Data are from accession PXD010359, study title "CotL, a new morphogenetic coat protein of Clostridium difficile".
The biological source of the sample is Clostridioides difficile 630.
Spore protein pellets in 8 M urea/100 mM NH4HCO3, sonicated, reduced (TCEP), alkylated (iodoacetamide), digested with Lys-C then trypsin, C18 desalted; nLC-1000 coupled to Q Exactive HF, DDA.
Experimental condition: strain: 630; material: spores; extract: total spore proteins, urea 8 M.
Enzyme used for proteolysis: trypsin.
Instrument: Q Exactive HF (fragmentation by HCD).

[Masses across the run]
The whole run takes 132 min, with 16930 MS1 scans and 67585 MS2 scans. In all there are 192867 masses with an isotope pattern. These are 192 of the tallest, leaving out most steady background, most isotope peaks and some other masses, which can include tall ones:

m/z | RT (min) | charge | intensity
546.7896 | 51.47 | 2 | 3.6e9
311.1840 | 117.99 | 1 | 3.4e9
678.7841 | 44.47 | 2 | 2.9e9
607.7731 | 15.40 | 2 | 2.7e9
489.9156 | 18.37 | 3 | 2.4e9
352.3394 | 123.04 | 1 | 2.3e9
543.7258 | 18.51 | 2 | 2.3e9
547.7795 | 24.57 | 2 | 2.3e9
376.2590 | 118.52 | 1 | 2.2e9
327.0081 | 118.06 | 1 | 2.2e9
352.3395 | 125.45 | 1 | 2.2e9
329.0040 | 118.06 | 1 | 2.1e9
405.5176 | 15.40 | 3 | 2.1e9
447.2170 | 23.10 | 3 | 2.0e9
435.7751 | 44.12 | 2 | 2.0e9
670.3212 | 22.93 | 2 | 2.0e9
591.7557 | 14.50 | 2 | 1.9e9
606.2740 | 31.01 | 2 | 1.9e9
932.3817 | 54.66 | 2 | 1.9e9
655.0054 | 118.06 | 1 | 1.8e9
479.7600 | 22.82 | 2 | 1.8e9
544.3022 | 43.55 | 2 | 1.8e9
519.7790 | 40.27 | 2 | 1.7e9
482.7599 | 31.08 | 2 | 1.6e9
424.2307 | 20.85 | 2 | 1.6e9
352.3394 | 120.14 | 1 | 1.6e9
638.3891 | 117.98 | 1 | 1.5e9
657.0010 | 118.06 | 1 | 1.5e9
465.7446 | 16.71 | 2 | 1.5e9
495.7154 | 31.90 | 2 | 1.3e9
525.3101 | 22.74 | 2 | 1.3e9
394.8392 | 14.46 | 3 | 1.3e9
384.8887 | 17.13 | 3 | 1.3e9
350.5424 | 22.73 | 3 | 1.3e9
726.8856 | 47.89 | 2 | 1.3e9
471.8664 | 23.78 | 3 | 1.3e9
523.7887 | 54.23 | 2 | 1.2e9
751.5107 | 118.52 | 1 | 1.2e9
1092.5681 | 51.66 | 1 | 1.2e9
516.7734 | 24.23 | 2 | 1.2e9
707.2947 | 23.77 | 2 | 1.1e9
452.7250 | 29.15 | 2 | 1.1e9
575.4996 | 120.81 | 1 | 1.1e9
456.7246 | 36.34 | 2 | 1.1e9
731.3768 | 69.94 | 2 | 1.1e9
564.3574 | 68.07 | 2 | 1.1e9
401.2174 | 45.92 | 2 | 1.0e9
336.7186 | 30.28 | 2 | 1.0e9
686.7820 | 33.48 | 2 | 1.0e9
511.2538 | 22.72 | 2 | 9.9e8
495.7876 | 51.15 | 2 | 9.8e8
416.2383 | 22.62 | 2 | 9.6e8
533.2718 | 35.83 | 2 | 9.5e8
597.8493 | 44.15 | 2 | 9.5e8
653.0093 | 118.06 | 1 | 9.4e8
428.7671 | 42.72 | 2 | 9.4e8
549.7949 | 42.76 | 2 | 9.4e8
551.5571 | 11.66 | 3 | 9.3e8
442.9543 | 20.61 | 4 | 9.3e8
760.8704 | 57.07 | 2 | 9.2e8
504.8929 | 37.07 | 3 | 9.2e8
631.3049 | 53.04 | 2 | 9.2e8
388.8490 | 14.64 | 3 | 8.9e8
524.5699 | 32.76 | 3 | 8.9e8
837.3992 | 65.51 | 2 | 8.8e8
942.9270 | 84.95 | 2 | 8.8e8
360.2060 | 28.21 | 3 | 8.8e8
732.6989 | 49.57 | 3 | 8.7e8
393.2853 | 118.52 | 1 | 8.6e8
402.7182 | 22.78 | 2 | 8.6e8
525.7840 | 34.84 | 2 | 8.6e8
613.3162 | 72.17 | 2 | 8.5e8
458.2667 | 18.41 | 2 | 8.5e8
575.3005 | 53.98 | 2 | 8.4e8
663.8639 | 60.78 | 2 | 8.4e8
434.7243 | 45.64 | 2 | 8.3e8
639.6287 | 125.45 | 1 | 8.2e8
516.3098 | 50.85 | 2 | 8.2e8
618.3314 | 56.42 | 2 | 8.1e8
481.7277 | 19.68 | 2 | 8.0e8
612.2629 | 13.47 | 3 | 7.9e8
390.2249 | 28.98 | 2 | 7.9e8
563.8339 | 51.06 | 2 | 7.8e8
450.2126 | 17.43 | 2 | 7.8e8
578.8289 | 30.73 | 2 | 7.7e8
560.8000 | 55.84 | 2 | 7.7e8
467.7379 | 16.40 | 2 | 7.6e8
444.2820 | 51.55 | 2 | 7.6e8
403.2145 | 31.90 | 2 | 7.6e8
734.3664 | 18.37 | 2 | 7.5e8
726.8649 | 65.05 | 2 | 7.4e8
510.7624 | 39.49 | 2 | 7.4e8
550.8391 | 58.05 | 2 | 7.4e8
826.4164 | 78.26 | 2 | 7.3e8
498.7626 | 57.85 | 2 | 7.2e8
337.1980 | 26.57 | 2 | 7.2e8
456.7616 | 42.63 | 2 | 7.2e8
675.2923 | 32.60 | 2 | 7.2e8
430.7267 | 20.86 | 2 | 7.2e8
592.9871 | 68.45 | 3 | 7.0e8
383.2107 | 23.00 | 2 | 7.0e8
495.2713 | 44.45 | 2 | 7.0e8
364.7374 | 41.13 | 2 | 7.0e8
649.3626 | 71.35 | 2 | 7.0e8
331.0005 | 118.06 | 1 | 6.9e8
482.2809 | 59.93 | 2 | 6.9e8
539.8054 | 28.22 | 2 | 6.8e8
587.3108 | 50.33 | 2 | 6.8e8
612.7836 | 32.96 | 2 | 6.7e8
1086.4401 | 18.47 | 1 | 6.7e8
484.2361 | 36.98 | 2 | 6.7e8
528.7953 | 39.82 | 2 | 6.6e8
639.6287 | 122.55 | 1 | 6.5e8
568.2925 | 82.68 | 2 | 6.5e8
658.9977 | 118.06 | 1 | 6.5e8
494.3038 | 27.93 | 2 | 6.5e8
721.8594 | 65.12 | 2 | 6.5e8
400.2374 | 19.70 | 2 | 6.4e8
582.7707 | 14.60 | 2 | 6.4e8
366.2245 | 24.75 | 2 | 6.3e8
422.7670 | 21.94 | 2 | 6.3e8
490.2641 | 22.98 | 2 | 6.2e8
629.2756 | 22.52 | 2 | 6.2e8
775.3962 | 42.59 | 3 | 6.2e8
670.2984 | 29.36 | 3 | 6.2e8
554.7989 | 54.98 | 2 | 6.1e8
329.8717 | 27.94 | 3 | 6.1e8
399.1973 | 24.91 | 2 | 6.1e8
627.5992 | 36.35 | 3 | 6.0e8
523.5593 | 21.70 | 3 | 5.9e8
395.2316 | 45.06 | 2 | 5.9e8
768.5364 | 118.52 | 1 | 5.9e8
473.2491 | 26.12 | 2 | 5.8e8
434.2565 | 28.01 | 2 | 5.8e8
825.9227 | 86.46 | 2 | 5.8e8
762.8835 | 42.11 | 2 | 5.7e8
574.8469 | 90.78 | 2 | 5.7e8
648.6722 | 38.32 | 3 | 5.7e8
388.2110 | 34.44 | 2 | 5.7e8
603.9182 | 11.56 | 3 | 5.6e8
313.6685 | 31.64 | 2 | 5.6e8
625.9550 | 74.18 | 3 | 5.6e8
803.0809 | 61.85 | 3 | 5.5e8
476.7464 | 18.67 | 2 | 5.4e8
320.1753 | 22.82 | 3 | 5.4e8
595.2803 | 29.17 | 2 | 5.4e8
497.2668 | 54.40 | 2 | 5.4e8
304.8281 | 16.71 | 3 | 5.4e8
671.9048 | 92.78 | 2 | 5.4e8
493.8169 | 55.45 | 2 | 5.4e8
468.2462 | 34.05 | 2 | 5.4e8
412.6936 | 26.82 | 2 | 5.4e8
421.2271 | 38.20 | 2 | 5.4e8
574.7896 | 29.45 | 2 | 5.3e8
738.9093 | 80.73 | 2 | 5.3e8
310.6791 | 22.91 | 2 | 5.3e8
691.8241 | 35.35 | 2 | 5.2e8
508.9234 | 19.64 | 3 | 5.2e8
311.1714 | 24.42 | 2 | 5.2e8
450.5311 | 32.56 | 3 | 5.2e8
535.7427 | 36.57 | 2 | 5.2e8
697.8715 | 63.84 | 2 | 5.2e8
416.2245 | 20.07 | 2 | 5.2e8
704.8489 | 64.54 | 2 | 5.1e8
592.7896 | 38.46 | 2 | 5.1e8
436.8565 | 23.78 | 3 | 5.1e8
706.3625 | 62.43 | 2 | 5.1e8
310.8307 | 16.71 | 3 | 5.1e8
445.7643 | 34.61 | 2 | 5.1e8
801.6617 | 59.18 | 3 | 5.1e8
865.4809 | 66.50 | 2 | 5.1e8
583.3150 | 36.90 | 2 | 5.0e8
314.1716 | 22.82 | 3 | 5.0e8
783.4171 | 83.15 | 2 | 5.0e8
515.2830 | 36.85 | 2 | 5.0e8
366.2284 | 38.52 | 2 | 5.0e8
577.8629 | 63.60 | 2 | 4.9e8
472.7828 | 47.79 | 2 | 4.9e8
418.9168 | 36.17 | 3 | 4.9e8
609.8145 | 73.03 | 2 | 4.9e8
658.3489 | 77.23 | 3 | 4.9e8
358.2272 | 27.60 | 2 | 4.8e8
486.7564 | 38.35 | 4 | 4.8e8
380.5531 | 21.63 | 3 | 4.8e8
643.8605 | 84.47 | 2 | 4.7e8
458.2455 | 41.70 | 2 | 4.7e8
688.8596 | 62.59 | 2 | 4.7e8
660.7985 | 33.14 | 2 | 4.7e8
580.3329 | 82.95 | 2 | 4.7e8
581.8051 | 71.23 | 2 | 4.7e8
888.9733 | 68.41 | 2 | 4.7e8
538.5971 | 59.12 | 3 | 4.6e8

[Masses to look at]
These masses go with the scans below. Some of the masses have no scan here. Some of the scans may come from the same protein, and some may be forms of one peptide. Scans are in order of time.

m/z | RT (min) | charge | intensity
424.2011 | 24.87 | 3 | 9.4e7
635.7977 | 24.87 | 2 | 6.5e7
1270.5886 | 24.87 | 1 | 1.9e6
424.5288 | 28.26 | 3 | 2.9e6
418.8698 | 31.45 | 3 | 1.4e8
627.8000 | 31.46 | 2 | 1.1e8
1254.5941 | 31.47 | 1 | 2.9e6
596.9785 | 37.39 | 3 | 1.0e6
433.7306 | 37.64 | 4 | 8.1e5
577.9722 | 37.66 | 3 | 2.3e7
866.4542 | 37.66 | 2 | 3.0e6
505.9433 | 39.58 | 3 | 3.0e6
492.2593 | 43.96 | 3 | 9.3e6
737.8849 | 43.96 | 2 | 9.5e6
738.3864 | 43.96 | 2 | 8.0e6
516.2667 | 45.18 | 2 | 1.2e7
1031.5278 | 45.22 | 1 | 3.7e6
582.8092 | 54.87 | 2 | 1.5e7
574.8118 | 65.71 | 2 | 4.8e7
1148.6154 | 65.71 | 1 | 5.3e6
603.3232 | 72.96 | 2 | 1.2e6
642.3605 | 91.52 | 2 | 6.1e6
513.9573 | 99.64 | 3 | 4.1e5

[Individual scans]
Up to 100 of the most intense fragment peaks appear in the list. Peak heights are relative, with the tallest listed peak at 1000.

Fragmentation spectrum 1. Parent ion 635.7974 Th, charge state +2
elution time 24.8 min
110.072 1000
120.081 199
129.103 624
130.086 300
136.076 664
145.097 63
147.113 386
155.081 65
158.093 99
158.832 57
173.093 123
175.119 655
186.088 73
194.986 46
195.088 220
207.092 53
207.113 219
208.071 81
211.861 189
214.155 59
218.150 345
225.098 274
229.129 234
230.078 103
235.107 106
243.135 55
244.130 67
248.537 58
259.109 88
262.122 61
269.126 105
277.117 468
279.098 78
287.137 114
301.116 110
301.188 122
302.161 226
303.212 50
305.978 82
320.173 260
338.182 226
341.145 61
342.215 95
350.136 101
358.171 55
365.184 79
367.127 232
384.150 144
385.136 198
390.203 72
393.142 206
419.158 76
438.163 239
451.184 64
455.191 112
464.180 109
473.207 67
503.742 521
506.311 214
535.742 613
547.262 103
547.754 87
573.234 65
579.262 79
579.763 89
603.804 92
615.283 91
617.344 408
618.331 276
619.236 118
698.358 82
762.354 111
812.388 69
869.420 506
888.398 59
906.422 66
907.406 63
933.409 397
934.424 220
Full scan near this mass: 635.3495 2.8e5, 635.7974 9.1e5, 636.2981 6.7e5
Suggested sequence: LSHGNFSYM(ox)AK
Match confidence: 99%
Other contenders: nothing close
Source protein: PTS system, glucose-like IIBC component (CD630_30890, Q184S5)
Assigned peaks: 110.072 (Imm-H), 120.081 (Imm-F), 129.103 (y1-H2O), 130.086 (y1-NH3), 136.076 (Imm-Y), 147.113 (y1), 218.150 (y2), 301.188 (y3-CH4SO), 320.173 (b3-H2O), 338.182 (b3), 365.184 (y3), 503.742 (y9-CH4SO^2+), 535.742 (y9^2+), 579.262 (y10^2+), 579.763 (y10^2+ 13C), 603.804 (parent-CH4SO^2+), 615.283 (y5), 762.354 (y6), 869.420 (y8-CH4SO), 888.398 (b8-H2O), 906.422 (b8), 933.409 (y8)

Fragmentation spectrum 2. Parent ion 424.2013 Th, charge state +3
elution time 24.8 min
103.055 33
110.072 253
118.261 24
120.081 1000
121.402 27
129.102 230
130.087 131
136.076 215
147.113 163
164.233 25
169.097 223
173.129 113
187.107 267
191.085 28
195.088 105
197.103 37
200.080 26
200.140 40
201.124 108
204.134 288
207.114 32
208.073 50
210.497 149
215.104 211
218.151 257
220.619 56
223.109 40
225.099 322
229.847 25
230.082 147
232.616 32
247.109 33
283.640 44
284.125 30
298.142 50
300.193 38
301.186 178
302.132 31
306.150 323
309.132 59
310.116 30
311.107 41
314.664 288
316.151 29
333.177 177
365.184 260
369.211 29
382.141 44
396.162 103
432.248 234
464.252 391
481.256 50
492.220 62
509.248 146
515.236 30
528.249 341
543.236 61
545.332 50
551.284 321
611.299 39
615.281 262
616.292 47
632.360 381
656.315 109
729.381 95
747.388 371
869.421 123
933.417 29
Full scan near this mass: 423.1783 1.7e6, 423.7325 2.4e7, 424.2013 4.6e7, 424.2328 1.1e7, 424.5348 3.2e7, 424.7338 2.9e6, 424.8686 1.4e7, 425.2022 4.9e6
Same neutral mass as scan 1, at another charge and at about the same time. The peaks in common include that scan's y1, y2, y3, y5 and y8.
Suggested sequence: LSHGNFSYM(ox)AK
Match confidence: 99%
Other contenders: nothing close
Source protein: PTS system, glucose-like IIBC component (CD630_30890, Q184S5)
Assigned peaks: 110.072 (Imm-H), 120.081 (Imm-F), 129.102 (y1-H2O), 130.087 (y1-NH3), 136.076 (Imm-Y), 147.113 (y1), 173.129 (a2), 200.140 (y2-H2O), 201.124 (b2), 218.151 (y2), 301.186 (y3-CH4SO), 309.132 (HGN internal), 365.184 (y3), 382.141 (YM(ox)A internal), 396.162 (SHGN internal), 464.252 (y4-CH4SO), 481.256 (a5), 492.220 (b5-NH3), 509.248 (b5), 528.249 (y4), 551.284 (y5-CH4SO), 615.281 (y5), 656.315 (b6), 869.421 (y8-CH4SO), 933.417 (y8)

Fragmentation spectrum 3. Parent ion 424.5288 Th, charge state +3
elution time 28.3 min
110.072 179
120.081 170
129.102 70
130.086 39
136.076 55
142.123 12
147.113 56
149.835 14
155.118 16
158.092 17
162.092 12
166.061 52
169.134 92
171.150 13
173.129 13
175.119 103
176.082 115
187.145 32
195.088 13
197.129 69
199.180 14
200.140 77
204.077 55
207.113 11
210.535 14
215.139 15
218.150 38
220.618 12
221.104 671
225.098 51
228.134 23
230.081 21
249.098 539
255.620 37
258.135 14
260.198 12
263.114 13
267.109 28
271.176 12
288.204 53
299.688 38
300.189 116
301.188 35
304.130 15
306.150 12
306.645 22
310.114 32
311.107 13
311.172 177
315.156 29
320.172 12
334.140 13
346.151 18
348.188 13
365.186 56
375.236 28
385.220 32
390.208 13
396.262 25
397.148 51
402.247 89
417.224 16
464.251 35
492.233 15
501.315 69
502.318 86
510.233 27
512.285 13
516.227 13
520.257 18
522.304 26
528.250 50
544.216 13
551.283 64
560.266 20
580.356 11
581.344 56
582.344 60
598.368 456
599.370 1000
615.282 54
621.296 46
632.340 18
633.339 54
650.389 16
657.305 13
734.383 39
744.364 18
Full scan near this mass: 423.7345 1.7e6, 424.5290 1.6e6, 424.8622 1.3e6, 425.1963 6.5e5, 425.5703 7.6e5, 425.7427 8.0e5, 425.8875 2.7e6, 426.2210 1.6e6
Relative to scan 2, this peptide measures about 0.98 Da heavier. The peaks in common include scan 2's y1, y2, y3, y4 and y5. Shifted by that mass: that scan's b5 to 510.233, b6 to 657.305.
Suggested sequence: LSHGN(deam)FSYM(ox)AK
Match confidence: 80%
Other contenders: nothing close
Source protein: PTS system, glucose-like IIBC component (CD630_30890, Q184S5), if the peptide is right
Assigned peaks: 110.072 (Imm-H), 120.081 (Imm-F), 129.102 (y1-H2O), 130.086 (y1-NH3), 136.076 (Imm-Y), 147.113 (y1), 173.129 (a2), 200.140 (y2-H2O), 218.150 (y2), 255.620 (b5^2+), 301.188 (y3-CH4SO), 320.172 (b3-H2O), 365.186 (y3), 464.251 (y4-CH4SO), 510.233 (b5), 528.250 (y4), 551.283 (y5-CH4SO), 615.282 (y5), 657.305 (b6)

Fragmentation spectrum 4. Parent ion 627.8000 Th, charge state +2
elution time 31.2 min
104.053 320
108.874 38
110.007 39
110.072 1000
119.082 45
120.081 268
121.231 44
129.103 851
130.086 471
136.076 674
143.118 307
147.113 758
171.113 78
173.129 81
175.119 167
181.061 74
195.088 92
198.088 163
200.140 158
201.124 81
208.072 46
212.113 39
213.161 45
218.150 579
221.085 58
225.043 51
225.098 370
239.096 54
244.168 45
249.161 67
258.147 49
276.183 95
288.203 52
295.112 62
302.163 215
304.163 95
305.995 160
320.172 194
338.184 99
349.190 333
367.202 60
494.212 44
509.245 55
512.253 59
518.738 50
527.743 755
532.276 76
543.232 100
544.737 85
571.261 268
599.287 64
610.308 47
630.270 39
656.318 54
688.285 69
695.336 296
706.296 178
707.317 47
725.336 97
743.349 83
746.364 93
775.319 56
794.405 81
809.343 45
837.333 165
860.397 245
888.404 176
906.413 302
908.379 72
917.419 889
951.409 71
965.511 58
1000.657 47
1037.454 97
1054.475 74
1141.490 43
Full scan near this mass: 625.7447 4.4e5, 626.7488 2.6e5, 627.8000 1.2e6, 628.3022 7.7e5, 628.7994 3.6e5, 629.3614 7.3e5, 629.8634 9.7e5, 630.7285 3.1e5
Relative to scan 1, the neutral mass is about 15.99 Da lighter. The peaks in common include that scan's b3, b8, y1 and y2. Shifted by that mass, divided by the ion's charge: that scan's y3 to 349.190, y5 to 599.287, y6 to 746.364, y8 to 917.419, y9^2+ to 527.743.
Suggested sequence: LSHGNFSYMAK
Match confidence: 99%
Other contenders: nothing close
Source protein: PTS system, glucose-like IIBC component (CD630_30890, Q184S5)
Assigned peaks: 104.053 (Imm-M), 110.072 (Imm-H), 120.081 (Imm-F), 129.103 (y1-H2O), 130.086 (y1-NH3), 136.076 (Imm-Y), 147.113 (y1), 173.129 (a2), 195.088 (HG internal), 200.140 (y2-H2O), 201.124 (b2), 218.150 (y2), 225.098 (SH internal), 295.112 (YM internal), 320.172 (b3-H2O), 338.184 (b3), 349.190 (y3), 509.245 (b5), 512.253 (y4), 518.738 (y9-H2O^2+), 527.743 (y9^2+), 571.261 (y10^2+), 599.287 (y5), 656.318 (b6), 725.336 (b7-H2O), 743.349 (b7), 746.364 (y6), 860.397 (y7), 888.404 (b8-H2O), 906.413 (b8), 917.419 (y8), 1037.454 (b9), 1054.475 (y9)

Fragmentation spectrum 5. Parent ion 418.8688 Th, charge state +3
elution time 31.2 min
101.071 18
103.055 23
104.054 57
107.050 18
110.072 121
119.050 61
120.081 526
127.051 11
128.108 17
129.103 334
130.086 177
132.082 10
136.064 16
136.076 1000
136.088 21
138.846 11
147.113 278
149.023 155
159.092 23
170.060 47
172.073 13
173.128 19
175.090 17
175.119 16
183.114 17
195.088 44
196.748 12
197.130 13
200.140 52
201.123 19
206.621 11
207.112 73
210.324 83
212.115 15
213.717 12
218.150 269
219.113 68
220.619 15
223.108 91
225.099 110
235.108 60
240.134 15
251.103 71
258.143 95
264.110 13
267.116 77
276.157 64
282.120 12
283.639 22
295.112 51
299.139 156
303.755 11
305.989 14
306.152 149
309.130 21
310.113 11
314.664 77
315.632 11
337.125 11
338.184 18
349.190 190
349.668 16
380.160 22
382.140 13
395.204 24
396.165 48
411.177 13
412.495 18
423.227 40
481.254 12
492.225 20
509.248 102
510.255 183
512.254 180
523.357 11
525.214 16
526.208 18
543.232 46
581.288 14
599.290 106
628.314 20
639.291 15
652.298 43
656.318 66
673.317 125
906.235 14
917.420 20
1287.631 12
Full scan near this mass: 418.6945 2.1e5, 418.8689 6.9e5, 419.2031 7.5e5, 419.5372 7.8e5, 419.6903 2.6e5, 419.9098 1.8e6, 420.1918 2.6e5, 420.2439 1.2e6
The same neutral mass as scan 4, in a different charge state and at about the same time. Shared peaks include that scan's b5, b6, y1, y2, y3, y4, y5 and y8.
Suggested sequence: LSHGNFSYMAK
Match confidence: 99%
Other contenders: nothing close
Source protein: PTS system, glucose-like IIBC component (CD630_30890, Q184S5)
Assigned peaks: 104.054 (Imm-M), 110.072 (Imm-H), 120.081 (Imm-F), 129.103 (y1-H2O), 130.086 (y1-NH3), 136.076 (Imm-Y), 147.113 (y1), 172.073 (GN internal), 173.128 (a2), 183.114 (b2-H2O), 195.088 (HG internal), 200.140 (y2-H2O), 201.123 (b2), 207.112 (FS-CO internal), 218.150 (y2), 223.108 (SY-CO internal), 225.099 (SH internal), 235.108 (FS internal), 251.103 (SY internal), 264.110 (SHG-H2O internal), 267.116 (YM-CO internal), 282.120 (SHG internal), 295.112 (YM internal), 309.130 (HGN internal), 338.184 (b3), 349.190 (y3), 395.204 (b4), 396.165 (SHGN internal), 481.254 (a5), 492.225 (b5-NH3), 509.248 (b5), 512.254 (y4), 599.290 (y5), 639.291 (b6-NH3), 656.318 (b6), 917.420 (y8)

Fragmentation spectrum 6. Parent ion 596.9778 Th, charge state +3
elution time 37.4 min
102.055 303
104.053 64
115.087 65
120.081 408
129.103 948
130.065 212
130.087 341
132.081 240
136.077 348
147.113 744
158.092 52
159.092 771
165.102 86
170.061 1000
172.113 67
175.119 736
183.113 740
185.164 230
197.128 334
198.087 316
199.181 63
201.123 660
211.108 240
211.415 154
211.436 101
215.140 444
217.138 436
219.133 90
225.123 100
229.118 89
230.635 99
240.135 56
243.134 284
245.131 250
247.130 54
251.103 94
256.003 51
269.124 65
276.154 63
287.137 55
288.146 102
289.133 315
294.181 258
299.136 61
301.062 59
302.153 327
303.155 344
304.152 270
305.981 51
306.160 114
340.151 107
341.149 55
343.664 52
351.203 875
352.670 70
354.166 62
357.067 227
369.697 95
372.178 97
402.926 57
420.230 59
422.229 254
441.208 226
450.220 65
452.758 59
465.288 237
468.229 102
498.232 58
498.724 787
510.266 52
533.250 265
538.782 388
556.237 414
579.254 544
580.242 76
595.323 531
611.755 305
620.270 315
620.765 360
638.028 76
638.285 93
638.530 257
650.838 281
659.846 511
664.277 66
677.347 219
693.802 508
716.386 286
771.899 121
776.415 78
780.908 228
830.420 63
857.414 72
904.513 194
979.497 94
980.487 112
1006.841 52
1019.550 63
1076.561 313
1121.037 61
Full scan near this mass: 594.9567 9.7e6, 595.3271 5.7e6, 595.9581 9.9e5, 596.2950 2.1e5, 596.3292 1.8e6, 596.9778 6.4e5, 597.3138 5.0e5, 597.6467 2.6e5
Suggested sequence: EVEIEIGDKVSEK(cam)EK
Match confidence: 60%
Other contenders: EVEIEIGDKVSE(cam)KEK 15%
Same sequence; the site is what is uncertain.
Source protein: PTS system, glucose-like IIBC component (CD630_30890, Q184S5), if the peptide is right
Assigned peaks for the leading candidate: 102.055 (a1), 129.103 (y1-H2O), 130.087 (y1-NH3), 147.113 (y1), 201.123 (a2), 211.108 (b2-H2O), 229.118 (b2), 276.154 (y2), 340.151 (b3-H2O), 354.166 (EIE-H2O internal), 372.178 (EIE internal), 452.758 (y7^2+), 510.266 (y8^2+), 538.782 (y9^2+), 595.323 (y10^2+), 650.838 (y11-H2O^2+), 659.846 (y11^2+), 677.347 (y5), 716.386 (y12^2+), 771.899 (y13-H2O^2+), 776.415 (y6), 780.908 (y13^2+), 904.513 (y7), 1076.561 (y9)

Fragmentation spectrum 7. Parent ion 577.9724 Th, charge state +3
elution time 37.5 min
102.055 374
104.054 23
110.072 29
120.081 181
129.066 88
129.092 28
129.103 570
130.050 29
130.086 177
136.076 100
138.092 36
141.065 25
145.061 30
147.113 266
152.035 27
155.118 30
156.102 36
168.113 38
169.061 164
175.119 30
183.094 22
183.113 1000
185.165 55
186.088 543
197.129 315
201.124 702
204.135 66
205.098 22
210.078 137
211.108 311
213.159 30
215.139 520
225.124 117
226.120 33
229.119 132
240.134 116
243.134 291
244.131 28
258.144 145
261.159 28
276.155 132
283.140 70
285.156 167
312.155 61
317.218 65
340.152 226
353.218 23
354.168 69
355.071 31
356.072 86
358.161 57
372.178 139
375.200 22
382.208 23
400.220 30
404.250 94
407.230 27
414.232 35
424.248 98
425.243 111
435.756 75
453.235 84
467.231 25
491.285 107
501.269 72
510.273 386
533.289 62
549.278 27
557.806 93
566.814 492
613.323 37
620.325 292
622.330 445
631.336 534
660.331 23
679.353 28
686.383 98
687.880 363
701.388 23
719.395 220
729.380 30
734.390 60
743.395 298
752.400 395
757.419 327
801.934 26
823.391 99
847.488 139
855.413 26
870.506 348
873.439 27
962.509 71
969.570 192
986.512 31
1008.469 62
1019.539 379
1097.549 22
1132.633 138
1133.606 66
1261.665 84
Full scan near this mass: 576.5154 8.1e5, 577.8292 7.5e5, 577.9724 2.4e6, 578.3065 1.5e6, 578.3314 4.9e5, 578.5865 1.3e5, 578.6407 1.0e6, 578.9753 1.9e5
Suggested sequence: EVEIEIGDKVSEKEK
Match confidence: 99%
Other contenders: nothing close
Source protein: PTS system, glucose-like IIBC component (CD630_30890, Q184S5)
Assigned peaks: 102.055 (a1), 129.103 (y1-H2O), 130.086 (y1-NH3), 147.113 (y1), 201.124 (a2), 211.108 (b2-H2O), 215.139 (EI-CO internal), 225.124 (EI-H2O internal), 229.119 (b2), 243.134 (EI internal), 244.131 (DK internal), 258.144 (y2-H2O), 276.155 (y2), 340.152 (b3-H2O), 354.168 (EIE-H2O internal), 358.161 (b3), 372.178 (EIE internal), 400.220 (GDKV internal), 404.250 (y3), 414.232 (IGDK internal), 424.248 (y7^2+), 453.235 (b4-H2O), 501.269 (y9-H2O^2+), 510.273 (y9^2+), 533.289 (y4), 557.806 (y10-H2O^2+), 566.814 (y10^2+), 620.325 (y5), 622.330 (y11-H2O^2+), 631.336 (y11^2+), 687.880 (y12^2+), 701.388 (y6-H2O), 719.395 (y6), 743.395 (y13-H2O^2+), 752.400 (y13^2+), 801.934 (y14^2+), 847.488 (y7), 962.509 (y8), 1019.539 (y9), 1132.633 (y10), 1261.665 (y11)

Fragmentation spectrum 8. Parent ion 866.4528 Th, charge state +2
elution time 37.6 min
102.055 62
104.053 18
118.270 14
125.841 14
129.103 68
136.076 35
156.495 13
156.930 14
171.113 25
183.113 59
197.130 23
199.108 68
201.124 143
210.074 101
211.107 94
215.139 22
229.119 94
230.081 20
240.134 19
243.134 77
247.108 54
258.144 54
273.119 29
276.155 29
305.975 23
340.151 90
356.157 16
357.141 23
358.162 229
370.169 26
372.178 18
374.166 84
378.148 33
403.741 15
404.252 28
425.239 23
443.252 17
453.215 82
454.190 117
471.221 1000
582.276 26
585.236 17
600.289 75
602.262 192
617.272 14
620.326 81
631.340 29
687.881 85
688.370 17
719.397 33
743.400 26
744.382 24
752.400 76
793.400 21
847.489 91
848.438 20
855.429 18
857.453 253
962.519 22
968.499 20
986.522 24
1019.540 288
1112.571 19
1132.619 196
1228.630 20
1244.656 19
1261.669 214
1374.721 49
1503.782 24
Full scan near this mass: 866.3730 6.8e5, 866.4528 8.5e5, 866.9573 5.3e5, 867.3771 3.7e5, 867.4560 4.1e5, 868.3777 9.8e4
Same neutral mass as scan 7, at another charge and at about the same time. Recurring here: scan 7's y7, y8, y9, y10, y11, y11^2+, y12^2+ and y13^2+.
Suggested sequence: EVEIEIGDKVSEKEK
Match confidence: 99%
Other contenders: nothing close
Source protein: PTS system, glucose-like IIBC component (CD630_30890, Q184S5)
Assigned peaks: 102.055 (a1), 129.103 (y1-H2O), 171.113 (IG internal), 201.124 (a2), 211.107 (b2-H2O), 215.139 (EI-CO internal), 229.119 (b2), 243.134 (EI internal), 258.144 (y2-H2O), 276.155 (y2), 340.151 (b3-H2O), 358.162 (b3), 372.178 (EIE internal), 404.252 (y3), 582.276 (b5-H2O), 600.289 (b5), 620.326 (y5), 631.340 (y11^2+), 687.881 (y12^2+), 719.397 (y6), 743.400 (y13-H2O^2+), 752.400 (y13^2+), 793.400 (b14^2+), 847.489 (y7), 857.453 (parent-H2O^2+), 962.519 (y8), 1019.540 (y9), 1112.571 (b10), 1132.619 (y10), 1244.656 (y11-NH3), 1261.669 (y11), 1503.782 (y13)

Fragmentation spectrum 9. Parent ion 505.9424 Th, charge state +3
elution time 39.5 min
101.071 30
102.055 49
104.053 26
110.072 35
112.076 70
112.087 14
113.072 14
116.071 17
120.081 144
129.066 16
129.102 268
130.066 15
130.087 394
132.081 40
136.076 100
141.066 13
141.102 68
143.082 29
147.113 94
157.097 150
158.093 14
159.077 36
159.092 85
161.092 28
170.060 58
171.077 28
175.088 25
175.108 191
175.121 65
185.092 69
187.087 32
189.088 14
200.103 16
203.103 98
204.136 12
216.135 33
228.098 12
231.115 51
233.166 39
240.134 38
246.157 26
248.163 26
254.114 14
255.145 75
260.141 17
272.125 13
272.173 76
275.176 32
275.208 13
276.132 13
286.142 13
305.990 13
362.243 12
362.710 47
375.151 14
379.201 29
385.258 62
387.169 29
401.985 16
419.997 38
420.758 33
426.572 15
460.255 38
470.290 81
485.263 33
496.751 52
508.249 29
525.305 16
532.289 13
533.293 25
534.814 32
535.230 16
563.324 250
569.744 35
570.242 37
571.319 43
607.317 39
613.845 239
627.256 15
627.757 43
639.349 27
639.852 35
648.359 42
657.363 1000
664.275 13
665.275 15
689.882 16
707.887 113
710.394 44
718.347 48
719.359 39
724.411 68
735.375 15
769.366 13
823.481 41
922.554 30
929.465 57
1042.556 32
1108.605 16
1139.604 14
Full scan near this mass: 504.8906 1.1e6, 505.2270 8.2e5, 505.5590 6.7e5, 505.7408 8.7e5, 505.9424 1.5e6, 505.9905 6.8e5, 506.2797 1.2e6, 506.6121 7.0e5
Suggested sequence: TTSTGEVIRGEIPR
Match confidence: 99%
Other contenders: nothing close
Source protein: PTS system, glucose-like IIBC component (CD630_30890, Q184S5)
Assigned peaks: 102.055 (Imm-E), 112.087 (Imm-R-NH3), 141.066 (TG-H2O internal), 158.093 (y1-NH3), 159.077 (TG internal), 161.092 (TS-CO internal), 171.077 (TS-H2O internal), 175.108 (a2), 175.121 (y1), 185.092 (b2-H2O), 189.088 (TS internal), 203.103 (b2), 255.145 (y2-NH3), 272.125 (b3-H2O), 272.173 (y2), 286.142 (GEV internal), 375.151 (STGE internal), 385.258 (y3), 420.758 (y7^2+), 470.290 (y8^2+), 534.814 (y9^2+), 563.324 (y10^2+), 571.319 (y5), 613.845 (y11^2+), 648.359 (y12-H2O^2+), 657.363 (y12^2+), 707.887 (y13^2+), 710.394 (y6-NH3), 823.481 (y7-NH3), 922.554 (y8-NH3), 1108.605 (y10-NH3)

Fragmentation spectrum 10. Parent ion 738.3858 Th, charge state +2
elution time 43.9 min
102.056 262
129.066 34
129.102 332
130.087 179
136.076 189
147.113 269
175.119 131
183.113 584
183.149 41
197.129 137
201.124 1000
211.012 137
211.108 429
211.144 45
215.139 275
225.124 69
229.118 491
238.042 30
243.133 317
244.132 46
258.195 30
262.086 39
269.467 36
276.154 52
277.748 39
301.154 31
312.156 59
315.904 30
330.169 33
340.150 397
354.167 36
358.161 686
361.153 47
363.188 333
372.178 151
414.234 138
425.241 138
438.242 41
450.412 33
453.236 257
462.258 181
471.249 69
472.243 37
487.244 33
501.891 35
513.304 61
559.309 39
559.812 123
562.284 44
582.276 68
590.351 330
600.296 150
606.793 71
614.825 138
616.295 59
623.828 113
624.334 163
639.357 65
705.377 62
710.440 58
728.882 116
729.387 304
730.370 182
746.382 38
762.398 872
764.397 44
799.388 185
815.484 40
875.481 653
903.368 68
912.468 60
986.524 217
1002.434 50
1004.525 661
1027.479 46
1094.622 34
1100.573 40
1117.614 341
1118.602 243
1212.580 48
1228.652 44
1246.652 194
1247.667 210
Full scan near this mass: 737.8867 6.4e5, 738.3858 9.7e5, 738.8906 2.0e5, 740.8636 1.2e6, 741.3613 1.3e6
Suggested sequence: EVEIEIGDKVSEK selected as M+1
Match confidence: 99%
Other contenders: nothing close
Source protein: PTS system, glucose-like IIBC component (CD630_30890, Q184S5)
Assigned peaks: 102.056 (a1), 129.102 (y1-H2O), 130.087 (y1-NH3), 147.113 (y1), 201.124 (a2), 211.108 (b2-H2O), 215.139 (EI-CO internal), 225.124 (EI-H2O internal), 229.118 (b2), 243.133 (EI internal), 276.154 (y2), 330.169 (a3), 340.150 (b3-H2O), 354.167 (EIE-H2O internal), 358.161 (b3), 363.188 (y3), 372.178 (EIE internal), 414.234 (IGDK internal), 438.242 (y8^2+), 453.236 (b4-H2O), 462.258 (y4), 471.249 (b4), 559.309 (y10^2+), 559.812 (y10^2+ 13C), 582.276 (b5-H2O), 590.351 (y5), 614.825 (y11-H2O^2+), 623.828 (y11^2+), 624.334 (y11^2+ 13C), 705.377 (y6), 728.882 (parent-H2O^2+), 729.387 (parent-H2O^2+ 13C), 762.398 (y7), 875.481 (y8), 986.524 (y9-H2O), 1004.525 (y9), 1100.573 (y10-NH3), 1117.614 (y10), 1228.652 (y11-H2O), 1246.652 (y11)

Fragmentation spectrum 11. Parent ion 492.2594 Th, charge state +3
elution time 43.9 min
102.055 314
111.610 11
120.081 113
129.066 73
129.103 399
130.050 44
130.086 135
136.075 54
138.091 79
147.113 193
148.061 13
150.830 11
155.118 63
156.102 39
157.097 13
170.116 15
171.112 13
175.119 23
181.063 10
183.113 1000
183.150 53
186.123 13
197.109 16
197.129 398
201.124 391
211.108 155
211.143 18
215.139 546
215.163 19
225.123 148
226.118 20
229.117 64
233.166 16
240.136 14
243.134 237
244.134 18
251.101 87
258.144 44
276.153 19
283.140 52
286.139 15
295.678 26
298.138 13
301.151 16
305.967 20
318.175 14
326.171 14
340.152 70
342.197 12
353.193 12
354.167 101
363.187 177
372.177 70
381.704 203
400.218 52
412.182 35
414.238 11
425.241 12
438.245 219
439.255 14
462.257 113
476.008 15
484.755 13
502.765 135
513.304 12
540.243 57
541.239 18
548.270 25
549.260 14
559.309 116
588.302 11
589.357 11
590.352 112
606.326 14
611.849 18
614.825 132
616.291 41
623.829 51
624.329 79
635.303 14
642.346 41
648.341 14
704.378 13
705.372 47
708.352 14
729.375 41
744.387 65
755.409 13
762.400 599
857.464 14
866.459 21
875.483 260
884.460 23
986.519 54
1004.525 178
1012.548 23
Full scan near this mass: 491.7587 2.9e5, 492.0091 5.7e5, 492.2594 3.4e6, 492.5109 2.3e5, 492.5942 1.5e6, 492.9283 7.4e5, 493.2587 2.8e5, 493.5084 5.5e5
Relative to scan 8, the neutral mass is about 257.13 Da lighter. Shared peaks include that scan's b2 and y2. Shifted by that mass: scan 8's y3 to 147.113 (y1 here), y5 to 363.187 (y3 here), y6 to 462.257 (y4 here), y7 to 590.352 (y5 here), y8 to 705.372 (y6 here).
Suggested sequence: EVEIEIGDKVSEK
Match confidence: 99%
Other contenders: nothing close
Source protein: PTS system, glucose-like IIBC component (CD630_30890, Q184S5)
Assigned peaks: 102.055 (a1), 129.103 (y1-H2O), 130.086 (y1-NH3), 147.113 (y1), 171.112 (IG internal), 201.124 (a2), 211.108 (b2-H2O), 215.139 (EI-CO internal), 225.123 (EI-H2O internal), 229.117 (b2), 243.134 (EI internal), 258.144 (y2-H2O), 276.153 (y2), 286.139 (IGD internal), 295.678 (y5^2+), 301.151 (GDK internal), 340.152 (b3-H2O), 353.193 (y6^2+), 354.167 (EIE-H2O internal), 363.187 (y3), 372.177 (EIE internal), 381.704 (y7^2+), 400.218 (GDKV internal), 414.238 (IGDK internal), 438.245 (y8^2+), 462.257 (y4), 502.765 (y9^2+), 559.309 (y10^2+), 590.352 (y5), 614.825 (y11-H2O^2+), 623.829 (y11^2+), 705.372 (y6), 744.387 (y7-H2O), 762.400 (y7), 875.483 (y8), 986.519 (y9-H2O), 1004.525 (y9)

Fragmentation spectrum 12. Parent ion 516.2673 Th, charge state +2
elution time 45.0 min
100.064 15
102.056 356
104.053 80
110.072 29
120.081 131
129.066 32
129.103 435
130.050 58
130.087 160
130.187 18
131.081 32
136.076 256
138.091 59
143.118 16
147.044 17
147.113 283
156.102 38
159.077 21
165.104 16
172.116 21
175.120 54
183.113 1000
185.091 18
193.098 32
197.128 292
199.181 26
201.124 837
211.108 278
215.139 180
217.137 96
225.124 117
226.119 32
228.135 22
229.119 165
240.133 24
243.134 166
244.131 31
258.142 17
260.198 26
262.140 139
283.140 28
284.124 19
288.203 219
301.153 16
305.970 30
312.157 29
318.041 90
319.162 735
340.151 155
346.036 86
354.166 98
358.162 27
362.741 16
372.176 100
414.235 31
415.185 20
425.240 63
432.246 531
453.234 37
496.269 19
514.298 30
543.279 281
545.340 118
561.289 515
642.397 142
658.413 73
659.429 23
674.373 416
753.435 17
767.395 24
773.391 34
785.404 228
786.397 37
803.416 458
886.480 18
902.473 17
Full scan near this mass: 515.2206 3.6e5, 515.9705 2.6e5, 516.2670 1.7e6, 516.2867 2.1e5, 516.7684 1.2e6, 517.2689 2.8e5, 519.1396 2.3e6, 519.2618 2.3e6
Relative to scan 11, the neutral mass is about 443.24 Da lighter. Recurring here: that scan's b2 and y1. Moved by the same mass: that scan's y6 to 262.140 (y2 here), y7 to 319.162 (y3 here), y8 to 432.246 (y4 here), y9 to 561.289 (y5 here).
Suggested sequence: EVEIEIGDK
Match confidence: 99%
Other contenders: nothing close
Source protein: PTS system, glucose-like IIBC component (CD630_30890, Q184S5)
Assigned peaks: 102.056 (a1), 129.103 (y1-H2O), 130.087 (y1-NH3), 147.113 (y1), 201.124 (a2), 211.108 (b2-H2O), 215.139 (EI-CO internal), 225.124 (EI-H2O internal), 229.119 (b2), 243.134 (EI internal), 244.131 (y2-H2O), 262.140 (y2), 301.153 (y3-H2O), 319.162 (y3), 340.151 (b3-H2O), 354.166 (EIE-H2O internal), 358.162 (b3), 372.176 (EIE internal), 414.235 (y4-H2O), 415.185 (EIGD internal), 432.246 (y4), 453.234 (b4-H2O), 543.279 (y5-H2O), 561.289 (y5), 674.373 (y6), 785.404 (y7-H2O), 786.397 (y7-NH3), 803.416 (y7)

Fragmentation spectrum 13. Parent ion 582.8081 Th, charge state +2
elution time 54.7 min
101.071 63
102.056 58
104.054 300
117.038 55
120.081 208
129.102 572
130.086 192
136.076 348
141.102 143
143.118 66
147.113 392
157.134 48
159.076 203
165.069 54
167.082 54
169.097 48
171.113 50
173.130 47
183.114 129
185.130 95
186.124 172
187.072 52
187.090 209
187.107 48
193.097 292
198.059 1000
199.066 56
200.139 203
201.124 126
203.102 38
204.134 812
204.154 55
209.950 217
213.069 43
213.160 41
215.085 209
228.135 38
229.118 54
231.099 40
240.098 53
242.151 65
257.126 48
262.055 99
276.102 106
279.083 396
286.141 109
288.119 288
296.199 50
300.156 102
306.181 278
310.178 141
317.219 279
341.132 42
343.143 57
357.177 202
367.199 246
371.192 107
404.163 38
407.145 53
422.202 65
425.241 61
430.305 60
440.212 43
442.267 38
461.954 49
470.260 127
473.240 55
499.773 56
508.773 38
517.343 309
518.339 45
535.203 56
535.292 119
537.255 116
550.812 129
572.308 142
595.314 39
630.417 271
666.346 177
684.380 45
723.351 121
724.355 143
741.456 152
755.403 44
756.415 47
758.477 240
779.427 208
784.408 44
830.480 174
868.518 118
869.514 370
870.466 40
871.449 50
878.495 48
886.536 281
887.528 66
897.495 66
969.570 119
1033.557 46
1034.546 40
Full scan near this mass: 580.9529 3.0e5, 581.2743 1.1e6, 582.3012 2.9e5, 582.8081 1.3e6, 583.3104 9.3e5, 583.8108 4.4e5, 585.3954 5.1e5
Suggested sequence: MM(ox)QQLSLLGK
Match confidence: 80%
Other contenders: M(ox)MQQLSLLGK 20%
Same sequence; the site is what is uncertain.
Source protein: PTS system, glucose-like IIBC component (CD630_30890, Q184S5)
Assigned peaks for the leading candidate: 101.071 (Imm-Q), 104.054 (Imm-M), 129.102 (y1-H2O), 130.086 (y1-NH3), 147.113 (y1), 186.124 (y2-H2O), 187.107 (y2-NH3), 204.134 (y2), 215.085 (b2-CH4SO), 279.083 (b2), 317.219 (y3), 343.143 (b3-CH4SO), 404.163 (M(ox)QQ internal), 407.145 (b3), 430.305 (y4), 442.267 (QLSL internal), 508.773 (y9-NH3^2+), 517.343 (y5), 535.203 (b4), 550.812 (parent-CH4SO^2+), 630.417 (y6), 741.456 (y7-NH3), 758.477 (y7), 784.408 (b7-CH4SO), 868.518 (y8-H2O), 869.514 (y8-NH3), 886.536 (y8), 969.570 (y9-CH4SO), 1033.557 (y9)

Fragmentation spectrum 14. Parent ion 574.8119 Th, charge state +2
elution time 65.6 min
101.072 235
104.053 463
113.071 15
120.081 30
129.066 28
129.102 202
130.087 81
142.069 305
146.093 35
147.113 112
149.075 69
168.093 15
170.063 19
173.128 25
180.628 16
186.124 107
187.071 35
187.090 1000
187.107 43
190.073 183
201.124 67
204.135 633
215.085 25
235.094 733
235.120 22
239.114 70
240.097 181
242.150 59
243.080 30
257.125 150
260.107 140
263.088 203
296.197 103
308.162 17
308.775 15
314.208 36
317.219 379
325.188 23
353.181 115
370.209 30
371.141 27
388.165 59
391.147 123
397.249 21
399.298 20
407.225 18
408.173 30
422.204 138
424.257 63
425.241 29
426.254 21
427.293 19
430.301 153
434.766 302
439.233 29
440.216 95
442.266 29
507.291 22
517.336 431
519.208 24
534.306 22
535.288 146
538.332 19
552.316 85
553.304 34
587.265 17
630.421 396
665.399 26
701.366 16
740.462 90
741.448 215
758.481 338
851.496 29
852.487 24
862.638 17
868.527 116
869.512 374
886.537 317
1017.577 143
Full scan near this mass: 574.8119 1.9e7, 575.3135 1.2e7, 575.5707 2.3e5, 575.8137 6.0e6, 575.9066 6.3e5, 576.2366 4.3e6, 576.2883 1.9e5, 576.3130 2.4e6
Suggested sequence: MMQQLSLLGK
Match confidence: 99%
Other contenders: nothing close
Source protein: PTS system, glucose-like IIBC component (CD630_30890, Q184S5)
Assigned peaks: 101.072 (Imm-Q), 104.053 (Imm-M), 129.102 (y1-H2O), 130.087 (y1-NH3), 147.113 (y1), 173.128 (LS-CO internal), 186.124 (y2-H2O), 187.107 (y2-NH3), 201.124 (LS internal), 204.135 (y2), 235.094 (a2), 242.150 (QL internal), 257.125 (QQ internal), 260.107 (MQ internal), 263.088 (b2), 296.197 (LSL-H2O internal), 314.208 (LSL internal), 317.219 (y3), 370.209 (QQL internal), 388.165 (MQQ internal), 391.147 (b3), 427.293 (LSLL internal), 430.301 (y4), 434.766 (y8-H2O^2+), 442.266 (QLSL internal), 517.336 (y5), 519.208 (b4), 630.421 (y6), 740.462 (y7-H2O), 741.448 (y7-NH3), 758.481 (y7), 868.527 (y8-H2O), 869.512 (y8-NH3), 886.537 (y8), 1017.577 (y9)

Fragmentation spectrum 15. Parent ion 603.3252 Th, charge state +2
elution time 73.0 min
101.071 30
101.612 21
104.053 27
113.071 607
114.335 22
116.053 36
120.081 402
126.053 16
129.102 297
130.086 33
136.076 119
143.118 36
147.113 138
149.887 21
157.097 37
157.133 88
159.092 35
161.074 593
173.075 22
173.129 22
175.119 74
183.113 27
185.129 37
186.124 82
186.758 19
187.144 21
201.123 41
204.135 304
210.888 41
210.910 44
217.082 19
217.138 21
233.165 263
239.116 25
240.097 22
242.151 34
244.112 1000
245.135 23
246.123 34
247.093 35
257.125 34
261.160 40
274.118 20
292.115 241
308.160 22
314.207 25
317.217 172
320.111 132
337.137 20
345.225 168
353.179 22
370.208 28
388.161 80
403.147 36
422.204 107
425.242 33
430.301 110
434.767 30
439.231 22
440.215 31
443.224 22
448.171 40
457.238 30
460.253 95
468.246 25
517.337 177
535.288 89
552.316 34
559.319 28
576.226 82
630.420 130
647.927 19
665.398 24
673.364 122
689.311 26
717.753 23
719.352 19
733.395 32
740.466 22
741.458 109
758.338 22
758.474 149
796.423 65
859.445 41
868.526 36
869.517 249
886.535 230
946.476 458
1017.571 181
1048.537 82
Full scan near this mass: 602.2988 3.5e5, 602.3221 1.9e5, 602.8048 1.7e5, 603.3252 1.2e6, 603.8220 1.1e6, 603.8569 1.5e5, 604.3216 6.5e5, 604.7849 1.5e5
Relative to scan 14, the neutral mass is about 57.03 Da heavier. Recurring here: that scan's y2, y3, y4, y5, y6, y7, y8 and y9. Shifted by that mass: scan 14's b2 to 320.111, b3 to 448.171, b4 to 576.226.
Suggested sequence: (cam)-MMQQLSLLGK
Match confidence: 85%
Other contenders: nothing close
Source protein: PTS system, glucose-like IIBC component (CD630_30890, Q184S5)
Assigned peaks: 101.071 (Imm-Q), 104.053 (Imm-M), 129.102 (y1-H2O), 130.086 (y1-NH3), 147.113 (y1), 161.074 (a1), 186.124 (y2-H2O), 204.135 (y2), 292.115 (a2), 314.207 (LSL internal), 317.217 (y3), 320.111 (b2), 370.208 (QQL internal), 430.301 (y4), 434.767 (y8-H2O^2+), 448.171 (b3), 457.238 (QQLS internal), 517.337 (y5), 576.226 (b4), 630.420 (y6), 689.311 (b5), 740.466 (y7-H2O), 741.458 (y7-NH3), 758.338 (b6-H2O), 758.474 (y7), 868.526 (y8-H2O), 869.517 (y8-NH3), 886.535 (y8), 1017.571 (y9)

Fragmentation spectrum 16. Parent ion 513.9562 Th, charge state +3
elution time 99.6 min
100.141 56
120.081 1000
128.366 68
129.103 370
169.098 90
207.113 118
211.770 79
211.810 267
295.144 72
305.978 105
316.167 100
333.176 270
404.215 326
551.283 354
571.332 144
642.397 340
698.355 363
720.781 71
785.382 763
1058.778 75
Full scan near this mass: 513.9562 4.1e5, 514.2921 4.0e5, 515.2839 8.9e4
Suggested sequence: VKVPAFLSFFAGEK
Match confidence: 90%
Other contenders: nothing close
Source protein: PTS system, glucose-like IIBC component (CD630_30890, Q184S5)
Assigned peaks: 120.081 (Imm-F), 129.103 (y1-H2O), 169.098 (PA internal), 295.144 (FF internal), 316.167 (PAF internal), 333.176 (y3), 404.215 (y4), 551.283 (y5), 642.397 (b6), 698.355 (y6), 785.382 (y7)

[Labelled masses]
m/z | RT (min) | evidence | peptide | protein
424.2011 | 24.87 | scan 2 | LSHGNFSYM(ox)AK | PTS system, glucose-like IIBC component (Q184S5)
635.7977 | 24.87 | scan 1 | LSHGNFSYM(ox)AK | PTS system, glucose-like IIBC component (Q184S5)
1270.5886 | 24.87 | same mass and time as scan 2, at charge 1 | LSHGNFSYM(ox)AK | PTS system, glucose-like IIBC component (Q184S5)
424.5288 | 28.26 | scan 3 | LSHGN(deam)FSYM(ox)AK (uncertain) | PTS system, glucose-like IIBC component (Q184S5), if the peptide is right
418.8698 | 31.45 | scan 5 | LSHGNFSYMAK | PTS system, glucose-like IIBC component (Q184S5)
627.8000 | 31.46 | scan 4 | LSHGNFSYMAK | PTS system, glucose-like IIBC component (Q184S5)
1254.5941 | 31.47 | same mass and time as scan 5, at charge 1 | LSHGNFSYMAK | PTS system, glucose-like IIBC component (Q184S5)
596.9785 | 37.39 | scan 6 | EVEIEIGDKVSEK(cam)EK (uncertain) | PTS system, glucose-like IIBC component (Q184S5), if the peptide is right
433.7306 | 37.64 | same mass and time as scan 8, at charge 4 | EVEIEIGDKVSEKEK | PTS system, glucose-like IIBC component (Q184S5)
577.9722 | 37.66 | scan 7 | EVEIEIGDKVSEKEK | PTS system, glucose-like IIBC component (Q184S5)
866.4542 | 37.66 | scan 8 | EVEIEIGDKVSEKEK | PTS system, glucose-like IIBC component (Q184S5)
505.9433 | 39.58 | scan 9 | TTSTGEVIRGEIPR | PTS system, glucose-like IIBC component (Q184S5)
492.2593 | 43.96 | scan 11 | EVEIEIGDKVSEK | PTS system, glucose-like IIBC component (Q184S5)
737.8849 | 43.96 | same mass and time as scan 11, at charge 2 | EVEIEIGDKVSEK | PTS system, glucose-like IIBC component (Q184S5)
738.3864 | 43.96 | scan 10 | EVEIEIGDKVSEK selected as M+1 | PTS system, glucose-like IIBC component (Q184S5)
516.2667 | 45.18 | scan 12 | EVEIEIGDK | PTS system, glucose-like IIBC component (Q184S5)
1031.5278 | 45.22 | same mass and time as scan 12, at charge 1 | EVEIEIGDK | PTS system, glucose-like IIBC component (Q184S5)
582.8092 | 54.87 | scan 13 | MM(ox)QQLSLLGK (site uncertain) | PTS system, glucose-like IIBC component (Q184S5)
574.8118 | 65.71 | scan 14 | MMQQLSLLGK | PTS system, glucose-like IIBC component (Q184S5)
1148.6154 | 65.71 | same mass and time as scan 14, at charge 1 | MMQQLSLLGK | PTS system, glucose-like IIBC component (Q184S5)
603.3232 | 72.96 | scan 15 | (cam)-MMQQLSLLGK | PTS system, glucose-like IIBC component (Q184S5)
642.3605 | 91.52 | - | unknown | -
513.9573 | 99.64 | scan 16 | VKVPAFLSFFAGEK | PTS system, glucose-like IIBC component (Q184S5)

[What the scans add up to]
- Scans 1, 2, 4, 5, 7, 8, 9, 10, 11, 12, 13, 14, 15 and 16: 7 peptides of PTS system, glucose-like IIBC component (CD630_30890, Q184S5). These scans cover residues 1-10, 117-130, 204-217, 366-380 and 384-394 of its 475 residues. Scans 3 and 6 may belong here too.